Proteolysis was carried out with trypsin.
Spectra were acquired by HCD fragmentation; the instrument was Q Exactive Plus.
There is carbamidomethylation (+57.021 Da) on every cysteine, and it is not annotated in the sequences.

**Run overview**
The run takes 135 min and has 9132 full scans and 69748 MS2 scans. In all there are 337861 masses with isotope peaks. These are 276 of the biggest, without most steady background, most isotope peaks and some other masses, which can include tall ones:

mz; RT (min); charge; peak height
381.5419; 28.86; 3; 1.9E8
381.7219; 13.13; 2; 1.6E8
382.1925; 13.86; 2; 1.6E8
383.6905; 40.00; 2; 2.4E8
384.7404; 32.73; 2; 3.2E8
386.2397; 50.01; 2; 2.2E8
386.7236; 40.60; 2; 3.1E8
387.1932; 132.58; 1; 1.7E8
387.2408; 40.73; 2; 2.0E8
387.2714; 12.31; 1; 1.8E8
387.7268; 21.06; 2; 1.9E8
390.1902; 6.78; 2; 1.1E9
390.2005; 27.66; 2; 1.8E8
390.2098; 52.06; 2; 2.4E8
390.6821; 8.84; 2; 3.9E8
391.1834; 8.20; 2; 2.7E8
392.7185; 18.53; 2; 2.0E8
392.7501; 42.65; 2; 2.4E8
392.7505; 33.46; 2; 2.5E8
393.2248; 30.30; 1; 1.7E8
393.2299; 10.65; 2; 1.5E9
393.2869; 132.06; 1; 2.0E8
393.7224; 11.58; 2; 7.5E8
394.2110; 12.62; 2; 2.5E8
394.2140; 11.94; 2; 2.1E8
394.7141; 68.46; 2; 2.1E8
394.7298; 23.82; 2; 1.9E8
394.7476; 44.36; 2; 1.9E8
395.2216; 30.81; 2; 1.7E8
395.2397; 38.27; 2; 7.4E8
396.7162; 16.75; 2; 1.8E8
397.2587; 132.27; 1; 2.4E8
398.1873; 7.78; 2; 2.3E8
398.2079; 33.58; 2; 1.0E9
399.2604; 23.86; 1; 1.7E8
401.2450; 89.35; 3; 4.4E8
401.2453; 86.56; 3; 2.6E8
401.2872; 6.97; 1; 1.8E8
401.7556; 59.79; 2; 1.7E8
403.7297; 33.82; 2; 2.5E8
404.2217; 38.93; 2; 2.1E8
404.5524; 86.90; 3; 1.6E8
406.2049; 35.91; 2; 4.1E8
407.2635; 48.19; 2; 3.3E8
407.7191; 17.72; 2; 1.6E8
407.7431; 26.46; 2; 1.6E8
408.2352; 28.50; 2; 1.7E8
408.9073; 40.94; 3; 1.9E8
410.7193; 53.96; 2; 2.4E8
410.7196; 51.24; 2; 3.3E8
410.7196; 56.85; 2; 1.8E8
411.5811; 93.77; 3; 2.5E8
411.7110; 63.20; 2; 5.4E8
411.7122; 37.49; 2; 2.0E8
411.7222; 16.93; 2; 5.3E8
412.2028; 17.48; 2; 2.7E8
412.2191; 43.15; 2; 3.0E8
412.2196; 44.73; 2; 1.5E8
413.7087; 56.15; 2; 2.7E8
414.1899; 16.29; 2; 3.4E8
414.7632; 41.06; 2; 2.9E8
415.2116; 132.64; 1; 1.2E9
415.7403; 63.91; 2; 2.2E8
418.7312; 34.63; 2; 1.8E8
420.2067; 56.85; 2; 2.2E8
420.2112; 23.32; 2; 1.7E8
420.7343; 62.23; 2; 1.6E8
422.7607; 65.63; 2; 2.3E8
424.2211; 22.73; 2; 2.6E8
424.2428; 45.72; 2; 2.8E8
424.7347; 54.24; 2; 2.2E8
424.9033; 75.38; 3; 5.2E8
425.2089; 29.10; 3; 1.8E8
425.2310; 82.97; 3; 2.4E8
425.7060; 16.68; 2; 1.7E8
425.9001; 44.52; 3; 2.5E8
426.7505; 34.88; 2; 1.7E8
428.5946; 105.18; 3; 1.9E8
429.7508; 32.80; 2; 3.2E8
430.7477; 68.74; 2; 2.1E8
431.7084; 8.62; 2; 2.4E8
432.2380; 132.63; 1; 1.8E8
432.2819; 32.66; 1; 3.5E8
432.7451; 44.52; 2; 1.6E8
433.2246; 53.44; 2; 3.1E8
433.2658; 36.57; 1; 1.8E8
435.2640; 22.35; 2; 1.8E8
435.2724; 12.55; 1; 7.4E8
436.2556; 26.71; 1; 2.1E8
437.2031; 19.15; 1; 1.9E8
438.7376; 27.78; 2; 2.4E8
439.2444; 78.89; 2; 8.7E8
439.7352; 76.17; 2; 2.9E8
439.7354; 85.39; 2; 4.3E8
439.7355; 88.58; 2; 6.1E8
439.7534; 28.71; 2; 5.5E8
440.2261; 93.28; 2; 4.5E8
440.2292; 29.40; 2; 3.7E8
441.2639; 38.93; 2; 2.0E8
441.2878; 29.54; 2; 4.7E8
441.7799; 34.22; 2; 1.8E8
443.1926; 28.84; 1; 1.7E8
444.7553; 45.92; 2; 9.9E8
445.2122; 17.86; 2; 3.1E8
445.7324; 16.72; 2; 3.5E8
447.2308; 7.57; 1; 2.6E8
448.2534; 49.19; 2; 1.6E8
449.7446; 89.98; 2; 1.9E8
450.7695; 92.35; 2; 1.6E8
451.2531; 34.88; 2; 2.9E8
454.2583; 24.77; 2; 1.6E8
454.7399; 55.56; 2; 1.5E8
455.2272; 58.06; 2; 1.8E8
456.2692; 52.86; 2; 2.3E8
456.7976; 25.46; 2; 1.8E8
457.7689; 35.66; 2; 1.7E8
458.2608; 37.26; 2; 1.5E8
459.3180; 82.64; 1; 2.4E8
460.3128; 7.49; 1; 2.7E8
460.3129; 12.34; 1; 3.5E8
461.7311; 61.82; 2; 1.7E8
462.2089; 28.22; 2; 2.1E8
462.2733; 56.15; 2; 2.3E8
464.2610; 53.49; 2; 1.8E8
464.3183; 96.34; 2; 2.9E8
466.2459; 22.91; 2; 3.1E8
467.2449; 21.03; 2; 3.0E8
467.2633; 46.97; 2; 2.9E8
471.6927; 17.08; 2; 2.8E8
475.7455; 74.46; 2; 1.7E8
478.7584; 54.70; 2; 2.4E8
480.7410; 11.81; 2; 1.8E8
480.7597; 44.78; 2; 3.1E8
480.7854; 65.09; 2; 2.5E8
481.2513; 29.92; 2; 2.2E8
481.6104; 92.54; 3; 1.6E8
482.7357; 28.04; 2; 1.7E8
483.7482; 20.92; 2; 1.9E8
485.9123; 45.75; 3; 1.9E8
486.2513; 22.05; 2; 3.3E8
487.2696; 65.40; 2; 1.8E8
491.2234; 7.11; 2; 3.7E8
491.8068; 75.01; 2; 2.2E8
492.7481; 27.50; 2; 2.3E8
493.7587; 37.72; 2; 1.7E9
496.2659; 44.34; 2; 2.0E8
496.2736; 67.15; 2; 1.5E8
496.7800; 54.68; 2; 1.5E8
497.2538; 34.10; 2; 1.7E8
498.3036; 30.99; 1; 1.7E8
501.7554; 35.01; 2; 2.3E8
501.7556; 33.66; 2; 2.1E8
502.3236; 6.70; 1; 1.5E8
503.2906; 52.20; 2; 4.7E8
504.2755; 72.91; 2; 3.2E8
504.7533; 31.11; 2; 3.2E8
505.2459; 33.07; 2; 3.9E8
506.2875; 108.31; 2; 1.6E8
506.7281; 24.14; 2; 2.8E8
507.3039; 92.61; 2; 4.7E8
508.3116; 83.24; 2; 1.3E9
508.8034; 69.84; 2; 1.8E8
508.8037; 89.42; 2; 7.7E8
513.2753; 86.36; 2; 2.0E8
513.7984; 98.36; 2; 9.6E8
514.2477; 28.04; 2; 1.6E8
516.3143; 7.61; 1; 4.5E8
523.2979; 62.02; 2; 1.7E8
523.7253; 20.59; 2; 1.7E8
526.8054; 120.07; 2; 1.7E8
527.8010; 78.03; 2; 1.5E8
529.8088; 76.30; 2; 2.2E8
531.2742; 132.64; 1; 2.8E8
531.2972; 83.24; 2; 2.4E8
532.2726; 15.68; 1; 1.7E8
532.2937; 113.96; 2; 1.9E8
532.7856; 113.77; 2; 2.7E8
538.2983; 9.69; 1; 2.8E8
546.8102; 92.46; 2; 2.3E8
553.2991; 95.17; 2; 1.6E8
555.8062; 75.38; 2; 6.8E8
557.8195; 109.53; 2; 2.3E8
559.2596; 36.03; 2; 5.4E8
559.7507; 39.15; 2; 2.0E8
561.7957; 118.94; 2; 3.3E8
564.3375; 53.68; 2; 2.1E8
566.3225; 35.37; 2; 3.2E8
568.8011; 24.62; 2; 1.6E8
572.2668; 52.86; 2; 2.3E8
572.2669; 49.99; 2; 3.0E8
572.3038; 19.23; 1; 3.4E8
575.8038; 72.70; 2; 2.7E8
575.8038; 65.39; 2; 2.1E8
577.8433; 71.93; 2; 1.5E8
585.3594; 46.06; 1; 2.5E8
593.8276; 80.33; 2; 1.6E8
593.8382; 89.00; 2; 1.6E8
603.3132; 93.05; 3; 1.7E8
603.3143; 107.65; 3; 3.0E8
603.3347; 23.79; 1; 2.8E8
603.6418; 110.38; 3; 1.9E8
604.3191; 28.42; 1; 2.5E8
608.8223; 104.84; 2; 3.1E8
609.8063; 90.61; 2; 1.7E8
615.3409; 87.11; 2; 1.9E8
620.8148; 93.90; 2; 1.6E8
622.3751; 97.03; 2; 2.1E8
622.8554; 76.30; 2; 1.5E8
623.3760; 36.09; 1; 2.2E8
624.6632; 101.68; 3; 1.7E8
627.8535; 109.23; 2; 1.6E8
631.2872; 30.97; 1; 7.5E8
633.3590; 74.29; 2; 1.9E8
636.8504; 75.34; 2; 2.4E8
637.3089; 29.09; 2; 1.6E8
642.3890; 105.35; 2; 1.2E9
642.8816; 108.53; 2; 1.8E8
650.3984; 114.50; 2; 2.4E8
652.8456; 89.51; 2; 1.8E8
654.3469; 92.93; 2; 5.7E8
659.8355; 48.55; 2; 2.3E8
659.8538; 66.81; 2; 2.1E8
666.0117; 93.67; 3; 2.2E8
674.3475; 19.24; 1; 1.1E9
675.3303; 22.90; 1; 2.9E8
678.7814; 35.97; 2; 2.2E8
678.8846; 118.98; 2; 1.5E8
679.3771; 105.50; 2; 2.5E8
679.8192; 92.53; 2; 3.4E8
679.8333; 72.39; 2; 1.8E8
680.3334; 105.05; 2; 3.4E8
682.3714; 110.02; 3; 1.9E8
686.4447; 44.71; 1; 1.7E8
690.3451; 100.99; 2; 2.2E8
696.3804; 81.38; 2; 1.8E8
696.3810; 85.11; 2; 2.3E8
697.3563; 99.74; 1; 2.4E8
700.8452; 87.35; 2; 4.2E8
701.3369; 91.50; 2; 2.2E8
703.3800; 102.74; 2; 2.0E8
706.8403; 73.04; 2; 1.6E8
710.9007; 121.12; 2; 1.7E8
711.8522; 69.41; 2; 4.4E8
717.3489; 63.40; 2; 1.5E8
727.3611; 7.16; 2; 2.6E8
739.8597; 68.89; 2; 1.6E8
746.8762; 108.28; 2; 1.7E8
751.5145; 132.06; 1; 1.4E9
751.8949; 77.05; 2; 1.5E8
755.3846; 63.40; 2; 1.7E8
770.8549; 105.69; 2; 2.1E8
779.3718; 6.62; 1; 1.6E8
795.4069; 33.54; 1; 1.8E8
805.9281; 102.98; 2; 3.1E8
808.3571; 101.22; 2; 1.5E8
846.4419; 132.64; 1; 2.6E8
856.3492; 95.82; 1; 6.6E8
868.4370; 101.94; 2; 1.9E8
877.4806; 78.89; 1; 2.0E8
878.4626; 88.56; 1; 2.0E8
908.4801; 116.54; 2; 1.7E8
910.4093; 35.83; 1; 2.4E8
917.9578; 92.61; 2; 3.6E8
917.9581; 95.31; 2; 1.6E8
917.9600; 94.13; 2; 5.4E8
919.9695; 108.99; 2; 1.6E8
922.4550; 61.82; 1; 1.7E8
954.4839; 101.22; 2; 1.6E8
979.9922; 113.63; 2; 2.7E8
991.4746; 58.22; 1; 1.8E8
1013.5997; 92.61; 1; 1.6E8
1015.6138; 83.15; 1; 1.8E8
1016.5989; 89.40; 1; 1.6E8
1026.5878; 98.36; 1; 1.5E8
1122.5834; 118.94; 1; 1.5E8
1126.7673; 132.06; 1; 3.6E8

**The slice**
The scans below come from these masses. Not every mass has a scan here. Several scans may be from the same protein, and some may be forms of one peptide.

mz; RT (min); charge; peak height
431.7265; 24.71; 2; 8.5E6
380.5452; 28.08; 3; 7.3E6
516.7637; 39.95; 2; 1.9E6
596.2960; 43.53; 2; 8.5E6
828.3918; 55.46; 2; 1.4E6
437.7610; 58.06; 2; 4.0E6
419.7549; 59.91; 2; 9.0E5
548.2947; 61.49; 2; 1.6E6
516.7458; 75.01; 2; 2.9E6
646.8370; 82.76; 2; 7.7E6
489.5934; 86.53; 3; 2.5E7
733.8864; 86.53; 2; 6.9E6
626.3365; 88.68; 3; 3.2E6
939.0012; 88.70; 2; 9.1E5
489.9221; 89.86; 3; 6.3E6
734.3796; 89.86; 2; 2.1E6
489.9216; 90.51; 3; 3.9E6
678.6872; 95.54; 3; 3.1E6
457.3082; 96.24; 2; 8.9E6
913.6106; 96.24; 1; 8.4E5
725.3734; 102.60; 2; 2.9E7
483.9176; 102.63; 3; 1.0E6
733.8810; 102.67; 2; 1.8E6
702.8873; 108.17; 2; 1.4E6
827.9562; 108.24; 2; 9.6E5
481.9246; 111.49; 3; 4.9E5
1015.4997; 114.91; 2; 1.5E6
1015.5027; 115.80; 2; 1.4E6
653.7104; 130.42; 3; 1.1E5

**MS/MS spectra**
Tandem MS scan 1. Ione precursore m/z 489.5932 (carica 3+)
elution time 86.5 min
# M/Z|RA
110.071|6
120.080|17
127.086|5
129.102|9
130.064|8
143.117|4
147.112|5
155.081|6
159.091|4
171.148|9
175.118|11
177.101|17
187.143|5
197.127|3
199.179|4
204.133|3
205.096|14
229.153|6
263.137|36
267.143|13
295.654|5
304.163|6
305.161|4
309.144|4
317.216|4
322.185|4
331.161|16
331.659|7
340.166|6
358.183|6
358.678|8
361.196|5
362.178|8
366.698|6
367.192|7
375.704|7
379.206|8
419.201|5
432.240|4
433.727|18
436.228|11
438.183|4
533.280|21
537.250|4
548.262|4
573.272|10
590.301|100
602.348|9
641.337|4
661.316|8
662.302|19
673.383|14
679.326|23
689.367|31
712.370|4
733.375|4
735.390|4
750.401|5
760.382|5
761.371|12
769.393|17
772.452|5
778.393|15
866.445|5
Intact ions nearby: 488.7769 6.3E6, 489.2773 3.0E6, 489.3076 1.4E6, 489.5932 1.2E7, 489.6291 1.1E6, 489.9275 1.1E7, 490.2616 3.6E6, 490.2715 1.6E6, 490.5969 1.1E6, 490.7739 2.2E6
Matches:
1. QIHWNVVGPNFR - 0.99
Matched peaks:
mz,ion
175.118,y(1)
322.185,y(2)
436.228,y(3)
533.280,y(4)
267.143,y(4)++
590.301,y(5)
295.654,y(5)++
689.367,y(6)
379.206,b(3)
679.326,b(5)
340.166,b(5)++
778.393,b(6)
305.161,y(2)-NH3
419.201,y(3)-NH3
573.272,y(5)-NH3
361.196,b(3)-H2O
362.178,b(3)-NH3
548.262,b(4)-NH3
661.316,b(5)-H2O
662.302,b(5)-NH3
331.161,b(5)-H2O++
760.382,b(6)-H2O
761.371,b(6)-NH3
750.401,a(6)
127.086,int. GP-CO
155.081,int. GP
438.183,int. HWN
537.250,int. HWNV
110.071,H immonium
120.080,F immonium
159.091,W immonium

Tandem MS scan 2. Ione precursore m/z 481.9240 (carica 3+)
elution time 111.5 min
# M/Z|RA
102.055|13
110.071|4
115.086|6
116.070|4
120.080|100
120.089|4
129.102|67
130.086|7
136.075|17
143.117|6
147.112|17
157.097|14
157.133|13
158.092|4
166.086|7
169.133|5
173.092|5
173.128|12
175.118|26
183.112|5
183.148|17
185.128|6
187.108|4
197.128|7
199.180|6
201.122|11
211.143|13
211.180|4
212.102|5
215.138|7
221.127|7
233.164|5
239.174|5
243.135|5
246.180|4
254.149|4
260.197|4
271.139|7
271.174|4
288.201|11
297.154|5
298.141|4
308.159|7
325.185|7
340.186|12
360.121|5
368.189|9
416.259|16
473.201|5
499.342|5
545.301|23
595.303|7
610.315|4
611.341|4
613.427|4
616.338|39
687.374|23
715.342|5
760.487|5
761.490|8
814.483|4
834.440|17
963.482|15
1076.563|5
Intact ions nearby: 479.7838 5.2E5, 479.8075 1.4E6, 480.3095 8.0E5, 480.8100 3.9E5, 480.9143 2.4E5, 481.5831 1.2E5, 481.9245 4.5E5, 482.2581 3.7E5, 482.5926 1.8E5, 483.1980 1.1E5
Matches:
1. GVNPLEFAAEQLR - 0.99
Matched peaks:
mz,ion
175.118,y(1)
288.201,y(2)
416.259,y(3)
545.301,y(4)
616.338,y(5)
687.374,y(6)
834.440,y(7)
963.482,y(8)
1076.563,y(9)
157.097,b(2)
271.139,b(3)
368.189,b(4)
610.315,b(6)
158.092,y(1)-NH3
271.174,y(2)-NH3
129.102,a(2)
183.148,int. PL-CO
211.143,int. PL
212.102,int. NP
215.138,int. LE-CO
243.135,int. LE
325.185,int. NPL
340.186,int. PLE
102.055,E immonium
120.080,F immonium

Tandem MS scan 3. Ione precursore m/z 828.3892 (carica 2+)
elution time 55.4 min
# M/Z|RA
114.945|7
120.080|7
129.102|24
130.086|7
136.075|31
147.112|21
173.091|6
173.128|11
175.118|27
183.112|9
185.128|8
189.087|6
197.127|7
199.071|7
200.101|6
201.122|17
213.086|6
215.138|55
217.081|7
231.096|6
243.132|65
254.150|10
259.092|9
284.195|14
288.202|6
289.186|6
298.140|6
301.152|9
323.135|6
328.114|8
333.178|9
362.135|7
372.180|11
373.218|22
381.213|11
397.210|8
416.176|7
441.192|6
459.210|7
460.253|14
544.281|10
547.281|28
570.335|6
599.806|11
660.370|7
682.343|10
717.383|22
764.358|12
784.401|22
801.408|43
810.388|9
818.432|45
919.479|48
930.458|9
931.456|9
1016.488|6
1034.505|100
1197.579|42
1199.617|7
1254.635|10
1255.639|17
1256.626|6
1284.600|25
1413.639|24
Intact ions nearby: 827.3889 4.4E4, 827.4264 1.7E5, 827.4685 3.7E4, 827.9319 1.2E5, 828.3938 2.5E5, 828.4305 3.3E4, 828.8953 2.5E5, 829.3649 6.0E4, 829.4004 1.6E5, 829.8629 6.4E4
Matches:
1. LEESYDTTGLSSPTR - 0.99
Matched peaks:
mz,ion
175.118,y(1)
373.218,y(3)
460.253,y(4)
547.281,y(5)
660.370,y(6)
717.383,y(7)
818.432,y(8)
919.479,y(9)
1034.505,y(10)
1197.579,y(11)
1284.600,y(12)
1413.639,y(13)
243.132,b(2)
459.210,b(4)
801.408,y(8)-NH3
1016.488,y(10)-H2O
441.192,b(4)-H2O
215.138,a(2)
173.128,int. LS-CO
183.112,int. LS-H2O
189.087,int. ES-CO
199.071,int. ES-H2O
201.122,int. LS
217.081,int. ES
231.096,int. EE-CO
259.092,int. EE
136.075,Y immonium

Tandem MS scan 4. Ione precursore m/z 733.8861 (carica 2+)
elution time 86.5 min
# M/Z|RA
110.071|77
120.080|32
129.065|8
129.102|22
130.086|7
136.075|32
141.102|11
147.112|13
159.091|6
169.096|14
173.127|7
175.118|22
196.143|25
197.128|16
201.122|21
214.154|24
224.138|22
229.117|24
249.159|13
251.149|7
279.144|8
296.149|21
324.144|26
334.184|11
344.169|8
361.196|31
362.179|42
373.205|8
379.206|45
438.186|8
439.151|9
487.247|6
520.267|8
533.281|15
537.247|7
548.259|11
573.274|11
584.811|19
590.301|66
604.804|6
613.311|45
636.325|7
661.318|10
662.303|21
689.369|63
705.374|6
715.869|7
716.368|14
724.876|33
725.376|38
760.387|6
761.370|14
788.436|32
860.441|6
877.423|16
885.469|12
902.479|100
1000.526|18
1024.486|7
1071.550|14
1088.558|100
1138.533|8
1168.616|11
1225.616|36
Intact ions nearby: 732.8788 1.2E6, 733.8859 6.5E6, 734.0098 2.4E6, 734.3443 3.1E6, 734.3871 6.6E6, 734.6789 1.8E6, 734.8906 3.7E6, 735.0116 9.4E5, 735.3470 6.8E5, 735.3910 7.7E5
Same neutral mass as scan 1, in a different charge state and at about the same time. Recurring here: that scan's b(3), y(1), y(4), y(5) and y(6).
Matches:
1. QIHWNVVGPNFR - 0.99
Matched peaks:
mz,ion
175.118,y(1)
533.281,y(4)
590.301,y(5)
689.369,y(6)
788.436,y(7)
902.479,y(8)
1088.558,y(9)
1225.616,y(10)
613.311,y(10)++
379.206,b(3)
573.274,y(5)-NH3
604.804,y(10)-NH3++
224.138,b(2)-H2O
361.196,b(3)-H2O
362.179,b(3)-NH3
548.259,b(4)-NH3
661.318,b(5)-H2O
662.303,b(5)-NH3
760.387,b(6)-H2O
761.370,b(6)-NH3
860.441,b(7)-NH3
214.154,a(2)
724.876,precursor-H2O++
725.376,precursor-NH3++
251.149,int. IH
296.149,int. HW-CO
324.144,int. HW
438.186,int. HWN
110.071,H immonium
120.080,F immonium
159.091,W immonium

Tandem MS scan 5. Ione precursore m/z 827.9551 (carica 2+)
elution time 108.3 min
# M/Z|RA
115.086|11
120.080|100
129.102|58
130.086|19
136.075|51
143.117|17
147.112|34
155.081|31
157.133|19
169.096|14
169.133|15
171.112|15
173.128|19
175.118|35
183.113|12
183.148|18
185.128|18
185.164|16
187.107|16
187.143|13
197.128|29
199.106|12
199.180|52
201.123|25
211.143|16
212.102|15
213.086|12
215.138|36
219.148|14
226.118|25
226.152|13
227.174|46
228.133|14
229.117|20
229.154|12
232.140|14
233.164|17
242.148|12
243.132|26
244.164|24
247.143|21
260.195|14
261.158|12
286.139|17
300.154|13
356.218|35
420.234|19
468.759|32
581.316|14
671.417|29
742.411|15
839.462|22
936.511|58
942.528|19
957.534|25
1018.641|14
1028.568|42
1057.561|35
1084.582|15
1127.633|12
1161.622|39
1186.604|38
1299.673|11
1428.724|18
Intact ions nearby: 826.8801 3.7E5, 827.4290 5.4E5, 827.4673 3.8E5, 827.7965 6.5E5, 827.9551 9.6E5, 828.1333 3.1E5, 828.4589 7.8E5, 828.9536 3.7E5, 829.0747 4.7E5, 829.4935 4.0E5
Matches:
1. LLEIEDDGVGGVILGR - 0.98
Matched peaks:
mz,ion
175.118,y(1)
232.140,y(2)
671.417,y(7)
942.528,y(10)
1057.561,y(11)
1186.604,y(12)
1299.673,y(13)
1428.724,y(14)
227.174,b(2)
356.218,b(3)
199.180,a(2)

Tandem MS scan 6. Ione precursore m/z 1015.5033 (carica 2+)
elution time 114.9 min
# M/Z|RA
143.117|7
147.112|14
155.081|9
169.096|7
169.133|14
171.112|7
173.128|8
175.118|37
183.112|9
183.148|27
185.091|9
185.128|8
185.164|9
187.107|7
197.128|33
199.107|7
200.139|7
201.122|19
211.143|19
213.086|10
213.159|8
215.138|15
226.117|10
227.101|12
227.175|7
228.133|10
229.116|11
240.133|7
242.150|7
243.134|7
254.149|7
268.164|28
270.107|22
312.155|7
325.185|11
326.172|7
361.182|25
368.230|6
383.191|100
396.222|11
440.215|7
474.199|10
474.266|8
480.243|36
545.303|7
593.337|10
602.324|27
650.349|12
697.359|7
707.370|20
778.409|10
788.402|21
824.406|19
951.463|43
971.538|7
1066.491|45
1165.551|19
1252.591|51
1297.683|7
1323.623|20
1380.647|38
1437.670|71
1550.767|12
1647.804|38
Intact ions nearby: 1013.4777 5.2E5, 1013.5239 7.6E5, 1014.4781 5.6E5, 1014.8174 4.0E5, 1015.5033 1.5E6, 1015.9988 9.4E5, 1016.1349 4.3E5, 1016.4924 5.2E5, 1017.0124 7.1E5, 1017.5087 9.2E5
Matches:
1. [+26.0157]-IGADPLGGASVDYWGAIGER - 0.90
Matched peaks:
mz,ion
175.118,y(1)
361.182,y(3)
474.266,y(4)
545.303,y(5)
602.324,y(6)
788.402,y(7)
951.463,y(8)
1066.491,y(9)
1165.551,y(10)
1252.591,y(11)
1323.623,y(12)
1380.647,y(13)
1437.670,y(14)
1550.767,y(15)
1647.804,y(16)
824.406,y(16)++
197.128,b(2)
268.164,b(3)
383.191,b(4)
480.243,b(5)
650.349,b(7)
707.370,b(8)
778.409,b(9)
169.133,a(2)
143.117,int. LG-CO
169.096,int. SV-H2O
171.112,int. LG
183.148,int. PL-CO
185.091,int. DP-CO
185.128,int. AI
187.107,int. SV
211.143,int. PL
213.086,int. DP
228.133,int. LGG
242.150,int. GAI
325.185,int. PLGG
326.172,int. DPL
396.222,int. PLGGA

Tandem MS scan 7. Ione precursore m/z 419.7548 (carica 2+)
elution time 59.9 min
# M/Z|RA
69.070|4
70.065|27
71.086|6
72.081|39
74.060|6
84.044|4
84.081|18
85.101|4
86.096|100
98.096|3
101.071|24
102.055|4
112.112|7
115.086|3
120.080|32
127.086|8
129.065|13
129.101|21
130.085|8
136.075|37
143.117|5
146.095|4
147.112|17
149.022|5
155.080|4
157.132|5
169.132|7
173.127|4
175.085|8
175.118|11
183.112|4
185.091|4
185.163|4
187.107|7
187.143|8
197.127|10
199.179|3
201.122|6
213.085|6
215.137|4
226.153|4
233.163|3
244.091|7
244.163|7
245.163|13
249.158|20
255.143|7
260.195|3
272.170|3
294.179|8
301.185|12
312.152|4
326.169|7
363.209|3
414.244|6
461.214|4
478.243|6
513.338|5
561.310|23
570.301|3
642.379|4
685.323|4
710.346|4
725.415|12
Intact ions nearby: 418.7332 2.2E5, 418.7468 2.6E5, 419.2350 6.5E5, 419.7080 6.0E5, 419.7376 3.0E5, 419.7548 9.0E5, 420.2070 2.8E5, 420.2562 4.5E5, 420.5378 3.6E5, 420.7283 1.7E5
Matches: unassigned

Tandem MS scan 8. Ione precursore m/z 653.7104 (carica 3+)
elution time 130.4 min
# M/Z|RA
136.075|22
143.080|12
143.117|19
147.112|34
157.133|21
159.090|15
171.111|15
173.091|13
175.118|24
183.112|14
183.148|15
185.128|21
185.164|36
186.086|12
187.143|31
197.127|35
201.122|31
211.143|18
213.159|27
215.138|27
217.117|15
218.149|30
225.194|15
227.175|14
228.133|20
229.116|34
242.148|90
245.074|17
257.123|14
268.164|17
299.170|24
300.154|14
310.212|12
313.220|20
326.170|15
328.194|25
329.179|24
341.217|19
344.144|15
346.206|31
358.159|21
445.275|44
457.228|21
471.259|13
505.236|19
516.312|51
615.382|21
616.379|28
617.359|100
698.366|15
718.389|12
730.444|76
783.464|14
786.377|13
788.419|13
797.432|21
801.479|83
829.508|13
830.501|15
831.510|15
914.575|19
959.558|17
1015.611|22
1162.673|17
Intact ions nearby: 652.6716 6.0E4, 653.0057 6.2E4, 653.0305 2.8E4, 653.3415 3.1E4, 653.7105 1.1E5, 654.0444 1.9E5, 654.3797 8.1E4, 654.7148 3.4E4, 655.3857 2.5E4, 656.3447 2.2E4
Matches:
1. GALVEDIVFTIALTAVQAK - 0.99
Matched peaks:
mz,ion
147.112,y(1)
218.149,y(2)
346.206,y(3)
445.275,y(4)
516.312,y(5)
617.359,y(6)
730.444,y(7)
801.479,y(8)
1015.611,y(10)
1162.673,y(11)
242.148,b(3)
341.217,b(4)
698.366,b(7)
797.432,b(8)
201.122,y(2)-NH3
328.194,y(3)-H2O
329.179,y(3)-NH3
783.464,y(8)-H2O
313.220,a(4)
143.117,int. AV-CO
157.133,int. AL-CO
171.111,int. AV
173.091,int. TA
185.128,int. AL
185.164,int. LV-CO
187.143,int. TI-CO
197.127,int. TI-H2O
213.159,int. LV
215.138,int. TI
228.133,int. VQ
229.116,int. VE
245.074,int. ED
299.170,int. AVQ
344.144,int. VED
358.159,int. EDI
457.228,int. LVED

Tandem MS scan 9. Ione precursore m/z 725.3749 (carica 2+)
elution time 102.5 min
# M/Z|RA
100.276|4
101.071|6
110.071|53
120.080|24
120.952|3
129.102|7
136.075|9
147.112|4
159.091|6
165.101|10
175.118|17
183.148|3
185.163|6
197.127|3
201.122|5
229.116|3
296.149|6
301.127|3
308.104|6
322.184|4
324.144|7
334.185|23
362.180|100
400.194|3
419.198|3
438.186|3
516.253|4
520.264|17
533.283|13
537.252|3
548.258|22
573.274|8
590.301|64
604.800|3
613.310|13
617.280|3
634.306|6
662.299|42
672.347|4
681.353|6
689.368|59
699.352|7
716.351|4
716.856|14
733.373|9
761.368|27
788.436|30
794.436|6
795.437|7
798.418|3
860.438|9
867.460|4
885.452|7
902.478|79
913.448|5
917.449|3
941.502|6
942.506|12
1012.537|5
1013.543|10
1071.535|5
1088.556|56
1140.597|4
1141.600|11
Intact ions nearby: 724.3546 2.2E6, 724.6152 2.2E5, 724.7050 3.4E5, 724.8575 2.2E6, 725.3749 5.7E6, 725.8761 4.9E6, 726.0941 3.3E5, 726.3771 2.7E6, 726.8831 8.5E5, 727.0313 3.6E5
Relative to scan 4, this peptide measures about 17.02 Da lighter. Recurring here: scan 4's y(1), y(4), y(5), y(6), y(7), y(8), y(9) and y(10)++. Shifted by that mass: scan 4's b(3) to 362.180.
Matches:
1. [-17.0265]-QIHWNVVGPNFR - 0.99
Matched peaks:
mz,ion
175.118,y(1)
322.184,y(2)
533.283,y(4)
590.301,y(5)
689.368,y(6)
788.436,y(7)
902.478,y(8)
1088.556,y(9)
613.310,y(10)++
362.180,b(3)
548.258,b(4)
662.299,b(5)
761.368,b(6)
860.438,b(7)
917.449,b(8)
419.198,y(3)-NH3
516.253,y(4)-NH3
573.274,y(5)-NH3
672.347,y(6)-NH3
885.452,y(8)-NH3
1071.535,y(9)-NH3
604.800,y(10)-NH3++
197.127,a(2)
334.185,a(3)
520.264,a(4)
634.306,a(5)
733.373,a(6)
716.856,precursor-NH3++
296.149,int. HW-CO
301.127,int. WN
324.144,int. HW
400.194,int. WNV
438.186,int. HWN
537.252,int. HWNV
101.071,Q immonium
110.071,H immonium
120.080,F immonium
159.091,W immonium

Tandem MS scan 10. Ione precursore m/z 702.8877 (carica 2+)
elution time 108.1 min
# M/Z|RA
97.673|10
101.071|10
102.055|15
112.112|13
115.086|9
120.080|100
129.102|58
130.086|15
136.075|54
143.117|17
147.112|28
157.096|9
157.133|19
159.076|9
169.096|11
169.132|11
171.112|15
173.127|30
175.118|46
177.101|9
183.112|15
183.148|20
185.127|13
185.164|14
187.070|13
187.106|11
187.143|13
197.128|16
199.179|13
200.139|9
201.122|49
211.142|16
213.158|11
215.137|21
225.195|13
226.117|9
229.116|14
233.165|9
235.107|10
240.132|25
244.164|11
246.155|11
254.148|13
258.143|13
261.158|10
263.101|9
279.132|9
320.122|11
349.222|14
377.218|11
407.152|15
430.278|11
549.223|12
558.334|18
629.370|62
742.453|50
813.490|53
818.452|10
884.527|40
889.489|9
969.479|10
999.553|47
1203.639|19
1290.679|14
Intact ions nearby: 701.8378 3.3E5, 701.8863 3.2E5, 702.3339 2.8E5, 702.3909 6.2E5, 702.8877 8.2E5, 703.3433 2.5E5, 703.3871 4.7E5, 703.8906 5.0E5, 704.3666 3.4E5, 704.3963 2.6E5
Matches:
1. ISGFDAAIAQALAR with an M+1 precursor - 0.99
Matched peaks:
mz,ion
175.118,y(1)
246.155,y(2)
430.278,y(4)
558.334,y(5)
629.370,y(6)
742.453,y(7)
813.490,y(8)
884.527,y(9)
999.553,y(10)
1203.639,y(12)
1290.679,y(13)
201.122,b(2)
258.143,b(3)
183.112,b(2)-H2O
240.132,b(3)-H2O
173.127,a(2)
157.133,int. AI-CO
159.076,int. DA-CO
185.127,int. AI
187.070,int. DA
235.107,int. FD-CO
263.101,int. FD
320.122,int. GFD
407.152,int. SGFD
101.071,Q immonium
120.080,F immonium

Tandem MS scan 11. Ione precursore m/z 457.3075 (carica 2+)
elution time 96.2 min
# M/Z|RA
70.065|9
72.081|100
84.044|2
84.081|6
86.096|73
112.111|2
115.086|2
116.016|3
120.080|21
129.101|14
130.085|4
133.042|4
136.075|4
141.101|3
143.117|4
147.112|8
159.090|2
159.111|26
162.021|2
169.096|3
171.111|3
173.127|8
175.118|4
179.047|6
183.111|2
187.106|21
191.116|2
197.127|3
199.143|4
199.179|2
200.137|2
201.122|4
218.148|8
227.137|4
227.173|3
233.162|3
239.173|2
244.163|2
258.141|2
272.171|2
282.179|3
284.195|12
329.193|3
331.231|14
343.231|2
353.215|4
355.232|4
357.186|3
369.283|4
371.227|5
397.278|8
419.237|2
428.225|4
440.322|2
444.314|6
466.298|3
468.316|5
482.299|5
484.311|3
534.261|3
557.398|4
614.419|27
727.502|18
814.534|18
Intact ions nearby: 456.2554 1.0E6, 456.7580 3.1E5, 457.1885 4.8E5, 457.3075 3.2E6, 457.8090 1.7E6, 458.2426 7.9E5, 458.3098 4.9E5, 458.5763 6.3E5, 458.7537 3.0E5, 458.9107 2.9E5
Matches:
1. VSLGLILAK - 0.99
Matched peaks:
mz,ion
147.112,y(1)
218.148,y(2)
331.231,y(3)
444.314,y(4)
557.398,y(5)
614.419,y(6)
727.502,y(7)
814.534,y(8)
187.106,b(2)
129.101,y(1)-H2O
130.085,y(1)-NH3
200.137,y(2)-H2O
201.122,y(2)-NH3
169.096,b(2)-H2O
282.179,b(3)-H2O
159.111,a(2)
143.117,int. LG-CO
171.111,int. LG
199.179,int. LI-CO
227.173,int. LI
258.141,int. SLG
284.195,int. LGL
371.227,int. SLGL
397.278,int. LGLI
72.081,V immonium
84.081,K-NH3 immonium
86.096,L/I immonium

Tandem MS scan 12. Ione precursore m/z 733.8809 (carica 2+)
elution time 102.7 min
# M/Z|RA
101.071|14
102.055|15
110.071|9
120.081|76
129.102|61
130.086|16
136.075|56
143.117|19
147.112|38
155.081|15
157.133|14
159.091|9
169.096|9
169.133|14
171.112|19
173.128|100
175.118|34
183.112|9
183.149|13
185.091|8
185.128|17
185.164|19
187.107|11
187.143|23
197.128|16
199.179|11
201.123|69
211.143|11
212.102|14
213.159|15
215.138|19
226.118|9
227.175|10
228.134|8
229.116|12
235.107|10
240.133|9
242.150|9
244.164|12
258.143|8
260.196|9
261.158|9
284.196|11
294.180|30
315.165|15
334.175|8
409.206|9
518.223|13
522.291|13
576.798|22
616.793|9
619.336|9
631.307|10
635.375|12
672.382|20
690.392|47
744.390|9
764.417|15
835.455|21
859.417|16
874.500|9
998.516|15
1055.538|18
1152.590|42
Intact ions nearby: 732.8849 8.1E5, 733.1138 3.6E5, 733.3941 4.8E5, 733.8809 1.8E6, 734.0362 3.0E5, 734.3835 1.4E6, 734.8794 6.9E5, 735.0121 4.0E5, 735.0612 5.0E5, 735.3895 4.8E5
Matches:
1. TVNPGYAEILDFK - 0.99
Matched peaks:
mz,ion
147.112,y(1)
294.180,y(2)
409.206,y(3)
522.291,y(4)
635.375,y(5)
764.417,y(6)
835.455,y(7)
998.516,y(8)
1055.538,y(9)
1152.590,y(10)
576.798,y(10)++
201.123,b(2)
315.165,b(3)
129.102,y(1)-H2O
130.086,y(1)-NH3
183.112,b(2)-H2O
173.128,a(2)
155.081,int. PG
199.179,int. IL-CO
212.102,int. NP
227.175,int. IL
229.116,int. LD
235.107,int. YA
518.223,int. PGYAE
631.307,int. PGYAEI
102.055,E immonium
120.081,F immonium
136.075,Y immonium

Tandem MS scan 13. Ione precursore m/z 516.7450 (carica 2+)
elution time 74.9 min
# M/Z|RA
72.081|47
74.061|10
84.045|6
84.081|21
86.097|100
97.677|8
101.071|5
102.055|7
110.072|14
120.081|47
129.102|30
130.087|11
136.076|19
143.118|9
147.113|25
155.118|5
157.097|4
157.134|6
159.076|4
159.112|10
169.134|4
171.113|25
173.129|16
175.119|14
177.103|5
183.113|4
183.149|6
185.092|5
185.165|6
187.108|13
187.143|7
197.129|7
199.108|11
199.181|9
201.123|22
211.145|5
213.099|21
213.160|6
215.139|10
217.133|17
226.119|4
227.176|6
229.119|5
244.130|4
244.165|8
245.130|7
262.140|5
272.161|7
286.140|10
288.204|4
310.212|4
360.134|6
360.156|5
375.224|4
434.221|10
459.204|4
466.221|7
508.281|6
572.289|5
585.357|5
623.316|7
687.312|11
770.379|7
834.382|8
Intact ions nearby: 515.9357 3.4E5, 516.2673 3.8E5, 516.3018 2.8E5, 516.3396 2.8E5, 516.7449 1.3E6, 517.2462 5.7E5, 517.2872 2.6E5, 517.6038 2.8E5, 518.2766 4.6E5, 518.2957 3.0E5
Matches:
1. TPFDLVM[+15.9949]HG - 0.95
Matched peaks:
mz,ion
213.099,y(2)
360.134,y(3)
459.204,y(4)
572.289,y(5)
687.312,y(6)
834.382,y(7)
466.221,y(8)++
199.108,b(2)
623.316,y(6)-CH4SO
770.379,y(7)-CH4SO
434.221,y(8)-CH4SO++
74.061,a(1)
171.113,a(2)
185.165,int. LV-CO
201.123,int. DL-CO
213.160,int. LV
217.133,int. PF-CO
229.119,int. DL
245.130,int. PF
360.156,int. PFD
72.081,V immonium
86.097,L/I immonium
110.072,H immonium
120.081,F immonium

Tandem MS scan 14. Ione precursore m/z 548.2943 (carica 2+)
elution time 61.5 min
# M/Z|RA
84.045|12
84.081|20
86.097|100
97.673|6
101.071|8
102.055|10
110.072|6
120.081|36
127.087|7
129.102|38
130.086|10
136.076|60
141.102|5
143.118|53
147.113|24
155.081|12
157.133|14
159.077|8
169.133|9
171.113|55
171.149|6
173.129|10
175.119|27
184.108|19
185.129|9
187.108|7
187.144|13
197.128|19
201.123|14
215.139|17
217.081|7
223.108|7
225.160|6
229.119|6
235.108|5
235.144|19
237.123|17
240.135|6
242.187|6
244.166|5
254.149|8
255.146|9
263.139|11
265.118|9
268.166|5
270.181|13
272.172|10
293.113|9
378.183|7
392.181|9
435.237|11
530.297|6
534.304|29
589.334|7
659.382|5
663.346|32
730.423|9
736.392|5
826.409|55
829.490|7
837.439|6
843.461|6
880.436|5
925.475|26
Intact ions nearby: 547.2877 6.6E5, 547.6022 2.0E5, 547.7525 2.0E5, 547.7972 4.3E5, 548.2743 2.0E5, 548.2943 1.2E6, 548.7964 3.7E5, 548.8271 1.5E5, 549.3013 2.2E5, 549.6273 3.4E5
Matches:
1. AVVYQ[+0.9840]VYPR - 0.99
Matched peaks:
mz,ion
175.119,y(1)
272.172,y(2)
435.237,y(3)
534.304,y(4)
663.346,y(5)
826.409,y(6)
925.475,y(7)
171.113,b(2)
270.181,b(3)
255.146,y(2)-NH3
143.118,a(2)
242.187,a(3)
392.181,int. VYQ[+0.9840]
136.076,Y immonium

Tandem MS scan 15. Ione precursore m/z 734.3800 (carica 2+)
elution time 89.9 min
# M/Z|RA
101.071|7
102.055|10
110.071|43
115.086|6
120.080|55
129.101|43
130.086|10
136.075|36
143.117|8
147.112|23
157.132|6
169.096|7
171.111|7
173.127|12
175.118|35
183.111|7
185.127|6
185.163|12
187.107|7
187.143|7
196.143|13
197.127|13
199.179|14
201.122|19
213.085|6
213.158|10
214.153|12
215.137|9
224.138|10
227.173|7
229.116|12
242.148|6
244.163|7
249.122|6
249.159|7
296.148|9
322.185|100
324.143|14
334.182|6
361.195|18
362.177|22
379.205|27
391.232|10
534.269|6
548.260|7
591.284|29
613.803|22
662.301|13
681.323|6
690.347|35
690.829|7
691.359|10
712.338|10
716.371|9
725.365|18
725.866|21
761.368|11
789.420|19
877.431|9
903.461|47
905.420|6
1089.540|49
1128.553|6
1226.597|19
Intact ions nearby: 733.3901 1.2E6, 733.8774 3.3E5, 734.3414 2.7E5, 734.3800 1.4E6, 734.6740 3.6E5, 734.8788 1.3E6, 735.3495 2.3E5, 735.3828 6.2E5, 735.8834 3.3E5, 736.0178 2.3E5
Compared with scan 1, the neutral mass is about 0.99 Da heavier. The peaks in common include that scan's b(3), y(1) and y(2). Shifted by that mass: scan 1's y(4) to 534.269, y(5) to 591.284, y(6) to 690.347.
Matches:
1. QIHWNVVGPN[+0.9840]FR - 0.99
Matched peaks:
mz,ion
175.118,y(1)
322.185,y(2)
534.269,y(4)
591.284,y(5)
690.347,y(6)
789.420,y(7)
903.461,y(8)
1089.540,y(9)
1226.597,y(10)
613.803,y(10)++
242.148,b(2)
379.205,b(3)
224.138,b(2)-H2O
361.195,b(3)-H2O
362.177,b(3)-NH3
548.260,b(4)-NH3
662.301,b(5)-NH3
761.368,b(6)-NH3
1128.553,b(10)-H2O
101.071,a(1)
214.153,a(2)
725.365,precursor-H2O++
725.866,precursor-NH3++
213.085,int. PN[+0.9840]
296.148,int. HW-CO
324.143,int. HW
110.071,H immonium
120.080,F immonium

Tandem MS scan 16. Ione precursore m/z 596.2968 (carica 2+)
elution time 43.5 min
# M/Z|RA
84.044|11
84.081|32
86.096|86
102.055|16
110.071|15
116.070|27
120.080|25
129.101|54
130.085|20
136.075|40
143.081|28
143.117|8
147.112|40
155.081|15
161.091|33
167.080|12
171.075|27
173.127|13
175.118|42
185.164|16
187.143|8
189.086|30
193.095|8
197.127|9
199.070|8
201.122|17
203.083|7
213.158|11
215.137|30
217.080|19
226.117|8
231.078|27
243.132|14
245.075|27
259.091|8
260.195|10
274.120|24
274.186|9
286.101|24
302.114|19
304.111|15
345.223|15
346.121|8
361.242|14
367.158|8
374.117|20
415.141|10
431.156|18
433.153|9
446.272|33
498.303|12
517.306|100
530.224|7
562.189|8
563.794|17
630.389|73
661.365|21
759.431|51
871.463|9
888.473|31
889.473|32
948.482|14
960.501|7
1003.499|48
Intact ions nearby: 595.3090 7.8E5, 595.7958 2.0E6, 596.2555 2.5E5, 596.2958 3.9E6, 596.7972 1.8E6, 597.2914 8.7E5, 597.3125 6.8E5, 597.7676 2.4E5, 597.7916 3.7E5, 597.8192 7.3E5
Matches:
1. STDEEIATAVR - 0.99
Matched peaks:
mz,ion
175.118,y(1)
274.186,y(2)
345.223,y(3)
446.272,y(4)
517.306,y(5)
630.389,y(6)
759.431,y(7)
888.473,y(8)
1003.499,y(9)
189.086,b(2)
304.111,b(3)
433.153,b(4)
171.075,b(2)-H2O
286.101,b(3)-H2O
415.141,b(4)-H2O
161.091,a(2)
199.070,int. TD-H2O
215.137,int. EI-CO
217.080,int. TD
243.132,int. EI
245.075,int. DE
259.091,int. EE
346.121,int. TDE
374.117,int. DEE
84.044,E-H2O immonium
86.096,L/I immonium
102.055,E immonium
889.473,y(8) iso1

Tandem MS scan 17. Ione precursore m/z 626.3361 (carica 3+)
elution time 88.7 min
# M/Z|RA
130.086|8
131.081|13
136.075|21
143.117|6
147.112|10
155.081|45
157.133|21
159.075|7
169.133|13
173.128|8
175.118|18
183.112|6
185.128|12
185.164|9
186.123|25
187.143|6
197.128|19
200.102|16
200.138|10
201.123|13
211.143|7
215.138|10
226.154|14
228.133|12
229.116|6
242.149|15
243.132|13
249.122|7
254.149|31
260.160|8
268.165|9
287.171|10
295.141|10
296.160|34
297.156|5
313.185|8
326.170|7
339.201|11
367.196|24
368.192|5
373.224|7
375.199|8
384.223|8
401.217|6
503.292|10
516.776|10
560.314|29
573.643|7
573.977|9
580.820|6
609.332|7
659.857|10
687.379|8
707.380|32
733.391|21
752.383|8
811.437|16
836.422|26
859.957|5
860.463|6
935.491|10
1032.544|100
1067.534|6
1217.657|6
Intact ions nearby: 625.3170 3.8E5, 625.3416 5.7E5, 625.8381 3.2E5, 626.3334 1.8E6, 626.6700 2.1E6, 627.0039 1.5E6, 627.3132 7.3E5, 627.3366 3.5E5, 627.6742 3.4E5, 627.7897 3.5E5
Matches:
1. SAPGVFTGKPVEFGGSLAR - 0.99
Matched peaks:
mz,ion
175.118,y(1)
503.292,y(5)
560.314,y(6)
707.380,y(7)
836.422,y(8)
935.491,y(9)
1032.544,y(10)
516.776,y(10)++
580.820,y(11)++
1217.657,y(12)
609.332,y(12)++
659.857,y(13)++
733.391,y(14)++
811.437,y(16)++
859.957,y(17)++
573.643,y(17)+++
159.075,b(2)
295.141,b(4)-H2O
131.081,a(2)
228.133,a(3)
254.149,int. PGV
287.171,int. TGK
326.170,int. PVE
384.223,int. TGKP
401.217,int. PGVF
573.977,y(17)+++ iso1
860.463,y(17)++ iso1

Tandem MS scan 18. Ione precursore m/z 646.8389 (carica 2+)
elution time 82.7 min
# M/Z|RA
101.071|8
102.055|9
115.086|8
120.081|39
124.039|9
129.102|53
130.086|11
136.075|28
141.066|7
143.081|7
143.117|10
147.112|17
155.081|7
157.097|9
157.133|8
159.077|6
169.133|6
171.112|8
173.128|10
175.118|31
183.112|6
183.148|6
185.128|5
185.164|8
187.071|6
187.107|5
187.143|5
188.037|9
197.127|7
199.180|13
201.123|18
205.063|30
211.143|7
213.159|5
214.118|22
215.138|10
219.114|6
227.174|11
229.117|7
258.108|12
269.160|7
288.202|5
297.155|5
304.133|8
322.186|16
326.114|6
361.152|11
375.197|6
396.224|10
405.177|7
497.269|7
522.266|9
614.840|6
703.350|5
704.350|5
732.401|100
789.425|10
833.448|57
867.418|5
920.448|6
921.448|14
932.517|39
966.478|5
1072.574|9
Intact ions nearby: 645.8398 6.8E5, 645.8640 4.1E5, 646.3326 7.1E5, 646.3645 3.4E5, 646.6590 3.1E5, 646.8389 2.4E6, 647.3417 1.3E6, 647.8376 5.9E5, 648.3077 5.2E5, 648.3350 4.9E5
Matches:
1. GVGM[+15.9949]VTPLFAER - 0.99
Matched peaks:
mz,ion
175.118,y(1)
375.197,y(3)
522.266,y(4)
732.401,y(6)
833.448,y(7)
932.517,y(8)
157.097,b(2)
214.118,b(3)
361.152,b(4)
1072.574,y(10)-CH4SO
297.155,b(4)-CH4SO
396.224,b(5)-CH4SO
497.269,b(6)-CH4SO
129.102,a(2)
614.840,precursor-CH4SO++
173.128,int. VT-CO
183.112,int. VT-H2O
183.148,int. PL-CO
201.123,int. VT
205.063,int. GM[+15.9949]
211.143,int. PL
219.114,int. FA
304.133,int. VGM[+15.9949]
405.177,int. GM[+15.9949]VT
102.055,E immonium
120.081,F immonium

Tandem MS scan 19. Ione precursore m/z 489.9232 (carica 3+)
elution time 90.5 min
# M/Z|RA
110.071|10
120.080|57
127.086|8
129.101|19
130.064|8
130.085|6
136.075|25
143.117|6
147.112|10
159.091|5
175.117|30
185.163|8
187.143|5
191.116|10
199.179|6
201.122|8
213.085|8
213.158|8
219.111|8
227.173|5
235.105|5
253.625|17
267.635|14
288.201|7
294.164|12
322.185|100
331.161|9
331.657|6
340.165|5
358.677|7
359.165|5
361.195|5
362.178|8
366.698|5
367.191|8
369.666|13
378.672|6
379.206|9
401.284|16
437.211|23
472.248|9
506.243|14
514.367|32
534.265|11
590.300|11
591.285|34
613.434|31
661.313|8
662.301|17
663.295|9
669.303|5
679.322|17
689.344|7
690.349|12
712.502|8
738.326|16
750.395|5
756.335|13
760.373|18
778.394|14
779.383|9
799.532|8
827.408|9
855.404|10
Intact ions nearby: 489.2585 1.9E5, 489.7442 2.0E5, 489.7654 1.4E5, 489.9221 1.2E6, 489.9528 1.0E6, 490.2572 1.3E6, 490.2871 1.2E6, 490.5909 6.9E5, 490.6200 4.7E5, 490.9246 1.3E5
Same neutral mass as scan 15, in a different charge state. The peaks in common include that scan's b(3), y(1), y(2), y(4), y(5) and y(6).
Matches:
1. QIHWNVVGPN[+0.9840]FR - 0.99
Matched peaks:
mz,ion
175.117,y(1)
322.185,y(2)
437.211,y(3)
219.111,y(3)++
534.265,y(4)
267.635,y(4)++
591.285,y(5)
690.349,y(6)
379.206,b(3)
679.322,b(5)
340.165,b(5)++
778.394,b(6)
361.195,b(3)-H2O
362.178,b(3)-NH3
661.313,b(5)-H2O
662.301,b(5)-NH3
331.161,b(5)-H2O++
331.657,b(5)-NH3++
760.373,b(6)-H2O
750.395,a(6)
213.085,int. PN[+0.9840]
110.071,H immonium
120.080,F immonium
159.091,W immonium

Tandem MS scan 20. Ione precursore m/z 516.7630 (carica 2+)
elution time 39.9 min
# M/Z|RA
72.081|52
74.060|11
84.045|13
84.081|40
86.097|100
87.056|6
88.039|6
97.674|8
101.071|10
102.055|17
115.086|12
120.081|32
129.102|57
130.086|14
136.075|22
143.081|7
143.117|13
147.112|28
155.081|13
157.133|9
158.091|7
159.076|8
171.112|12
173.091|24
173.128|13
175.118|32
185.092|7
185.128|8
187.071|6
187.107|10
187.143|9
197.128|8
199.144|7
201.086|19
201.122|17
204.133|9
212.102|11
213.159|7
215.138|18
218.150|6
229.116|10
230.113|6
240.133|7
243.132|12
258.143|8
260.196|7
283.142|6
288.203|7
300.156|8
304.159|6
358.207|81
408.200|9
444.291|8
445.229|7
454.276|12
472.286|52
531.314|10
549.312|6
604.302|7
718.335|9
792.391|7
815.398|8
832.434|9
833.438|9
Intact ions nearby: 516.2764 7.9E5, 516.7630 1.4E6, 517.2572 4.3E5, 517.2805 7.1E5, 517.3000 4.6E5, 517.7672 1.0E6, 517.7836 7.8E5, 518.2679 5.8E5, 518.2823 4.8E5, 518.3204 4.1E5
Matches: none found

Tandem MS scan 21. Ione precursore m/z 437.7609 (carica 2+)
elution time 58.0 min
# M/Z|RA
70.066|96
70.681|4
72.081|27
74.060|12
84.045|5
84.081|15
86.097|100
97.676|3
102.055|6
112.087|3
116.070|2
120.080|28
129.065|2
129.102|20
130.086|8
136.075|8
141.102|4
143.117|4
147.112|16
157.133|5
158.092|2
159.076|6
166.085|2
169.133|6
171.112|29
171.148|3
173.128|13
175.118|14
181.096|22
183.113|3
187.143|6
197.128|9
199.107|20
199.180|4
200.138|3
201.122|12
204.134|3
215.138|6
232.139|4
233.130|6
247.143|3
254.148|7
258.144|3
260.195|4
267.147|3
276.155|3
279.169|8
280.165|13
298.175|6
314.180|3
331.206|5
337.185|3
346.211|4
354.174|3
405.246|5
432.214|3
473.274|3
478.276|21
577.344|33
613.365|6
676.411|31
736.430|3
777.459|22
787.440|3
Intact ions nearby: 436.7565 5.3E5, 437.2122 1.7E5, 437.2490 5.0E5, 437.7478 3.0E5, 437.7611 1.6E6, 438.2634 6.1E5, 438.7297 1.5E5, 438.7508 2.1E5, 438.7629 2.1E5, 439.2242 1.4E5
Matches:
1. PTVVFVGR - 0.99
Matched peaks:
mz,ion
175.118,y(1)
232.139,y(2)
331.206,y(3)
478.276,y(4)
577.344,y(5)
676.411,y(6)
777.459,y(7)
199.107,b(2)
298.175,b(3)
158.092,y(1)-NH3
314.180,y(3)-NH3
181.096,b(2)-H2O
280.165,b(3)-H2O
171.112,a(2)
173.128,int. TV-CO
183.113,int. TV-H2O
201.122,int. TV
247.143,int. VF
346.211,int. VVF
70.066,P immonium
72.081,V immonium
74.060,T immonium
112.087,R-NH3 immonium
120.080,F immonium

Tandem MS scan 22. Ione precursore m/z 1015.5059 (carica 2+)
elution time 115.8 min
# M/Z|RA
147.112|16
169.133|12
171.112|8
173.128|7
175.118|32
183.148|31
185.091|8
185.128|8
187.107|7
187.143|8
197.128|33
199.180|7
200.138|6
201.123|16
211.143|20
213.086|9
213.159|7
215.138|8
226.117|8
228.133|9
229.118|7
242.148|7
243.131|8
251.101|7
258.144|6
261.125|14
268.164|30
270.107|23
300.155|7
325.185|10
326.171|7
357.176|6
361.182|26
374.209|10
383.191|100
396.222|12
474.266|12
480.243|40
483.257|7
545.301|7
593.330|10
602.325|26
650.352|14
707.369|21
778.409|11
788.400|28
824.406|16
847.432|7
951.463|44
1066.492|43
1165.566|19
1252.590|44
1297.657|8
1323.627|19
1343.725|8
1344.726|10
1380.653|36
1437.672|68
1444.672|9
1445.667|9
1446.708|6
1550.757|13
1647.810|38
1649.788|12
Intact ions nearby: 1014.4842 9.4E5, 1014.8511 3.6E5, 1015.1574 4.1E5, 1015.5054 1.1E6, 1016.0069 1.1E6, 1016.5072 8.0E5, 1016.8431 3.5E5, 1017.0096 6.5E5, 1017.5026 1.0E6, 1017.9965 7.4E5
The same precursor as scan 6. The peaks in common include scan 6's y(10), y(11), y(12), y(13), y(14), y(15), y(16) and y(16)++.
Matches:
1. [+26.0157]-IGADPLGGASVDYWGAIGER - 0.90
Matched peaks:
mz,ion
175.118,y(1)
361.182,y(3)
474.266,y(4)
545.301,y(5)
602.325,y(6)
788.400,y(7)
951.463,y(8)
1066.492,y(9)
1165.566,y(10)
1252.590,y(11)
1323.627,y(12)
1380.653,y(13)
1437.672,y(14)
1550.757,y(15)
1647.810,y(16)
824.406,y(16)++
197.128,b(2)
268.164,b(3)
383.191,b(4)
480.243,b(5)
593.330,b(6)
650.352,b(7)
707.369,b(8)
778.409,b(9)
847.432,b(10)-H2O
169.133,a(2)
171.112,int. LG
183.148,int. PL-CO
185.091,int. DP-CO
185.128,int. AI
187.107,int. SV
211.143,int. PL
213.086,int. DP
228.133,int. LGG
242.148,int. GAI
258.144,int. ASV
300.155,int. IGE
325.185,int. PLGG
326.171,int. DPL
396.222,int. PLGGA
483.257,int. PLGGAS

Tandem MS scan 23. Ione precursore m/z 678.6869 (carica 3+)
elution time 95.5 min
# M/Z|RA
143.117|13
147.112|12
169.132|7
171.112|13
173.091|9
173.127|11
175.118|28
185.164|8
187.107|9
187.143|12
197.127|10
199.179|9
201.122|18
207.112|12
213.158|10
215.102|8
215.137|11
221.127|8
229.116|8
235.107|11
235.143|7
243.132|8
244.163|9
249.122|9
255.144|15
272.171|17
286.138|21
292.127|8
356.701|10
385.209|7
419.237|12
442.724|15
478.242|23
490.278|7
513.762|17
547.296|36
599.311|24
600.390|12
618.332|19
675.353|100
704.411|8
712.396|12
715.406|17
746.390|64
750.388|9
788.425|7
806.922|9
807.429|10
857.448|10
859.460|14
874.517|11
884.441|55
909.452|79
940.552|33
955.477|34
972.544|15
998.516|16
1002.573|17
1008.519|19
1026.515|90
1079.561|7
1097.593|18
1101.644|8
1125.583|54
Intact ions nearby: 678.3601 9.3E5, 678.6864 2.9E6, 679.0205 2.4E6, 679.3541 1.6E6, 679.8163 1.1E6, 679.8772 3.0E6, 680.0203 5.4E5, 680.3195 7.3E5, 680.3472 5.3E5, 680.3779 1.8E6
Matches:
1. RIEEALGDAAVYAGAGAFPR - 0.99
Matched peaks:
mz,ion
175.118,y(1)
272.171,y(2)
419.237,y(3)
490.278,y(4)
547.296,y(5)
618.332,y(6)
675.353,y(7)
746.390,y(8)
909.452,y(9)
1008.519,y(10)
1079.561,y(11)
599.311,b(5)
712.396,b(6)
356.701,b(6)++
385.209,b(7)++
884.441,b(8)
442.724,b(8)++
955.477,b(9)
478.242,b(9)++
1026.515,b(10)
513.762,b(10)++
1125.583,b(11)
255.144,y(2)-NH3
998.516,a(10)
1097.593,a(11)
143.117,int. LG-CO
171.112,int. LG
207.112,int. YA-CO
215.137,int. IE-CO
235.107,int. YA
243.132,int. IE
286.138,int. LGD
292.127,int. YAG

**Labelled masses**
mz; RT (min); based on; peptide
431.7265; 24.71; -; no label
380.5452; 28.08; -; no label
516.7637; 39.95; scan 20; no label
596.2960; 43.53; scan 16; STDEEIATAVR
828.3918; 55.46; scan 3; LEESYDTTGLSSPTR
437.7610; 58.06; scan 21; PTVVFVGR
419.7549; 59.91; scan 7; no label
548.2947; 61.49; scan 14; AVVYQ[+0.9840]VYPR
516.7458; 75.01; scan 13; TPFDLVM[+15.9949]HG
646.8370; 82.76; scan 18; GVGM[+15.9949]VTPLFAER
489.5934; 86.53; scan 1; QIHWNVVGPNFR
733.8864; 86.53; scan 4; QIHWNVVGPNFR
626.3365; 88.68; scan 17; SAPGVFTGKPVEFGGSLAR
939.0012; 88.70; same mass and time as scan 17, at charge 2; SAPGVFTGKPVEFGGSLAR
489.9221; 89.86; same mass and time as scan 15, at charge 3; QIHWNVVGPN[+0.9840]FR
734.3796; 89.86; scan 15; QIHWNVVGPN[+0.9840]FR
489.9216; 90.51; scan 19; QIHWNVVGPN[+0.9840]FR
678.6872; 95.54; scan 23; RIEEALGDAAVYAGAGAFPR
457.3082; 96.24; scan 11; VSLGLILAK
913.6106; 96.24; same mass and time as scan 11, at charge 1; VSLGLILAK
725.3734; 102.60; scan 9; [-17.0265]-QIHWNVVGPNFR
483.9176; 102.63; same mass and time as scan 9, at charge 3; [-17.0265]-QIHWNVVGPNFR
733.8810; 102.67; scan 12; TVNPGYAEILDFK
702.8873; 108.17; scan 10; ISGFDAAIAQALAR with an M+1 precursor
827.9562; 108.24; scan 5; LLEIEDDGVGGVILGR
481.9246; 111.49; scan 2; GVNPLEFAAEQLR
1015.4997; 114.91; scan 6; [+26.0157]-IGADPLGGASVDYWGAIGER
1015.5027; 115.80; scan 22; [+26.0157]-IGADPLGGASVDYWGAIGER
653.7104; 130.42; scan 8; GALVEDIVFTIALTAVQAK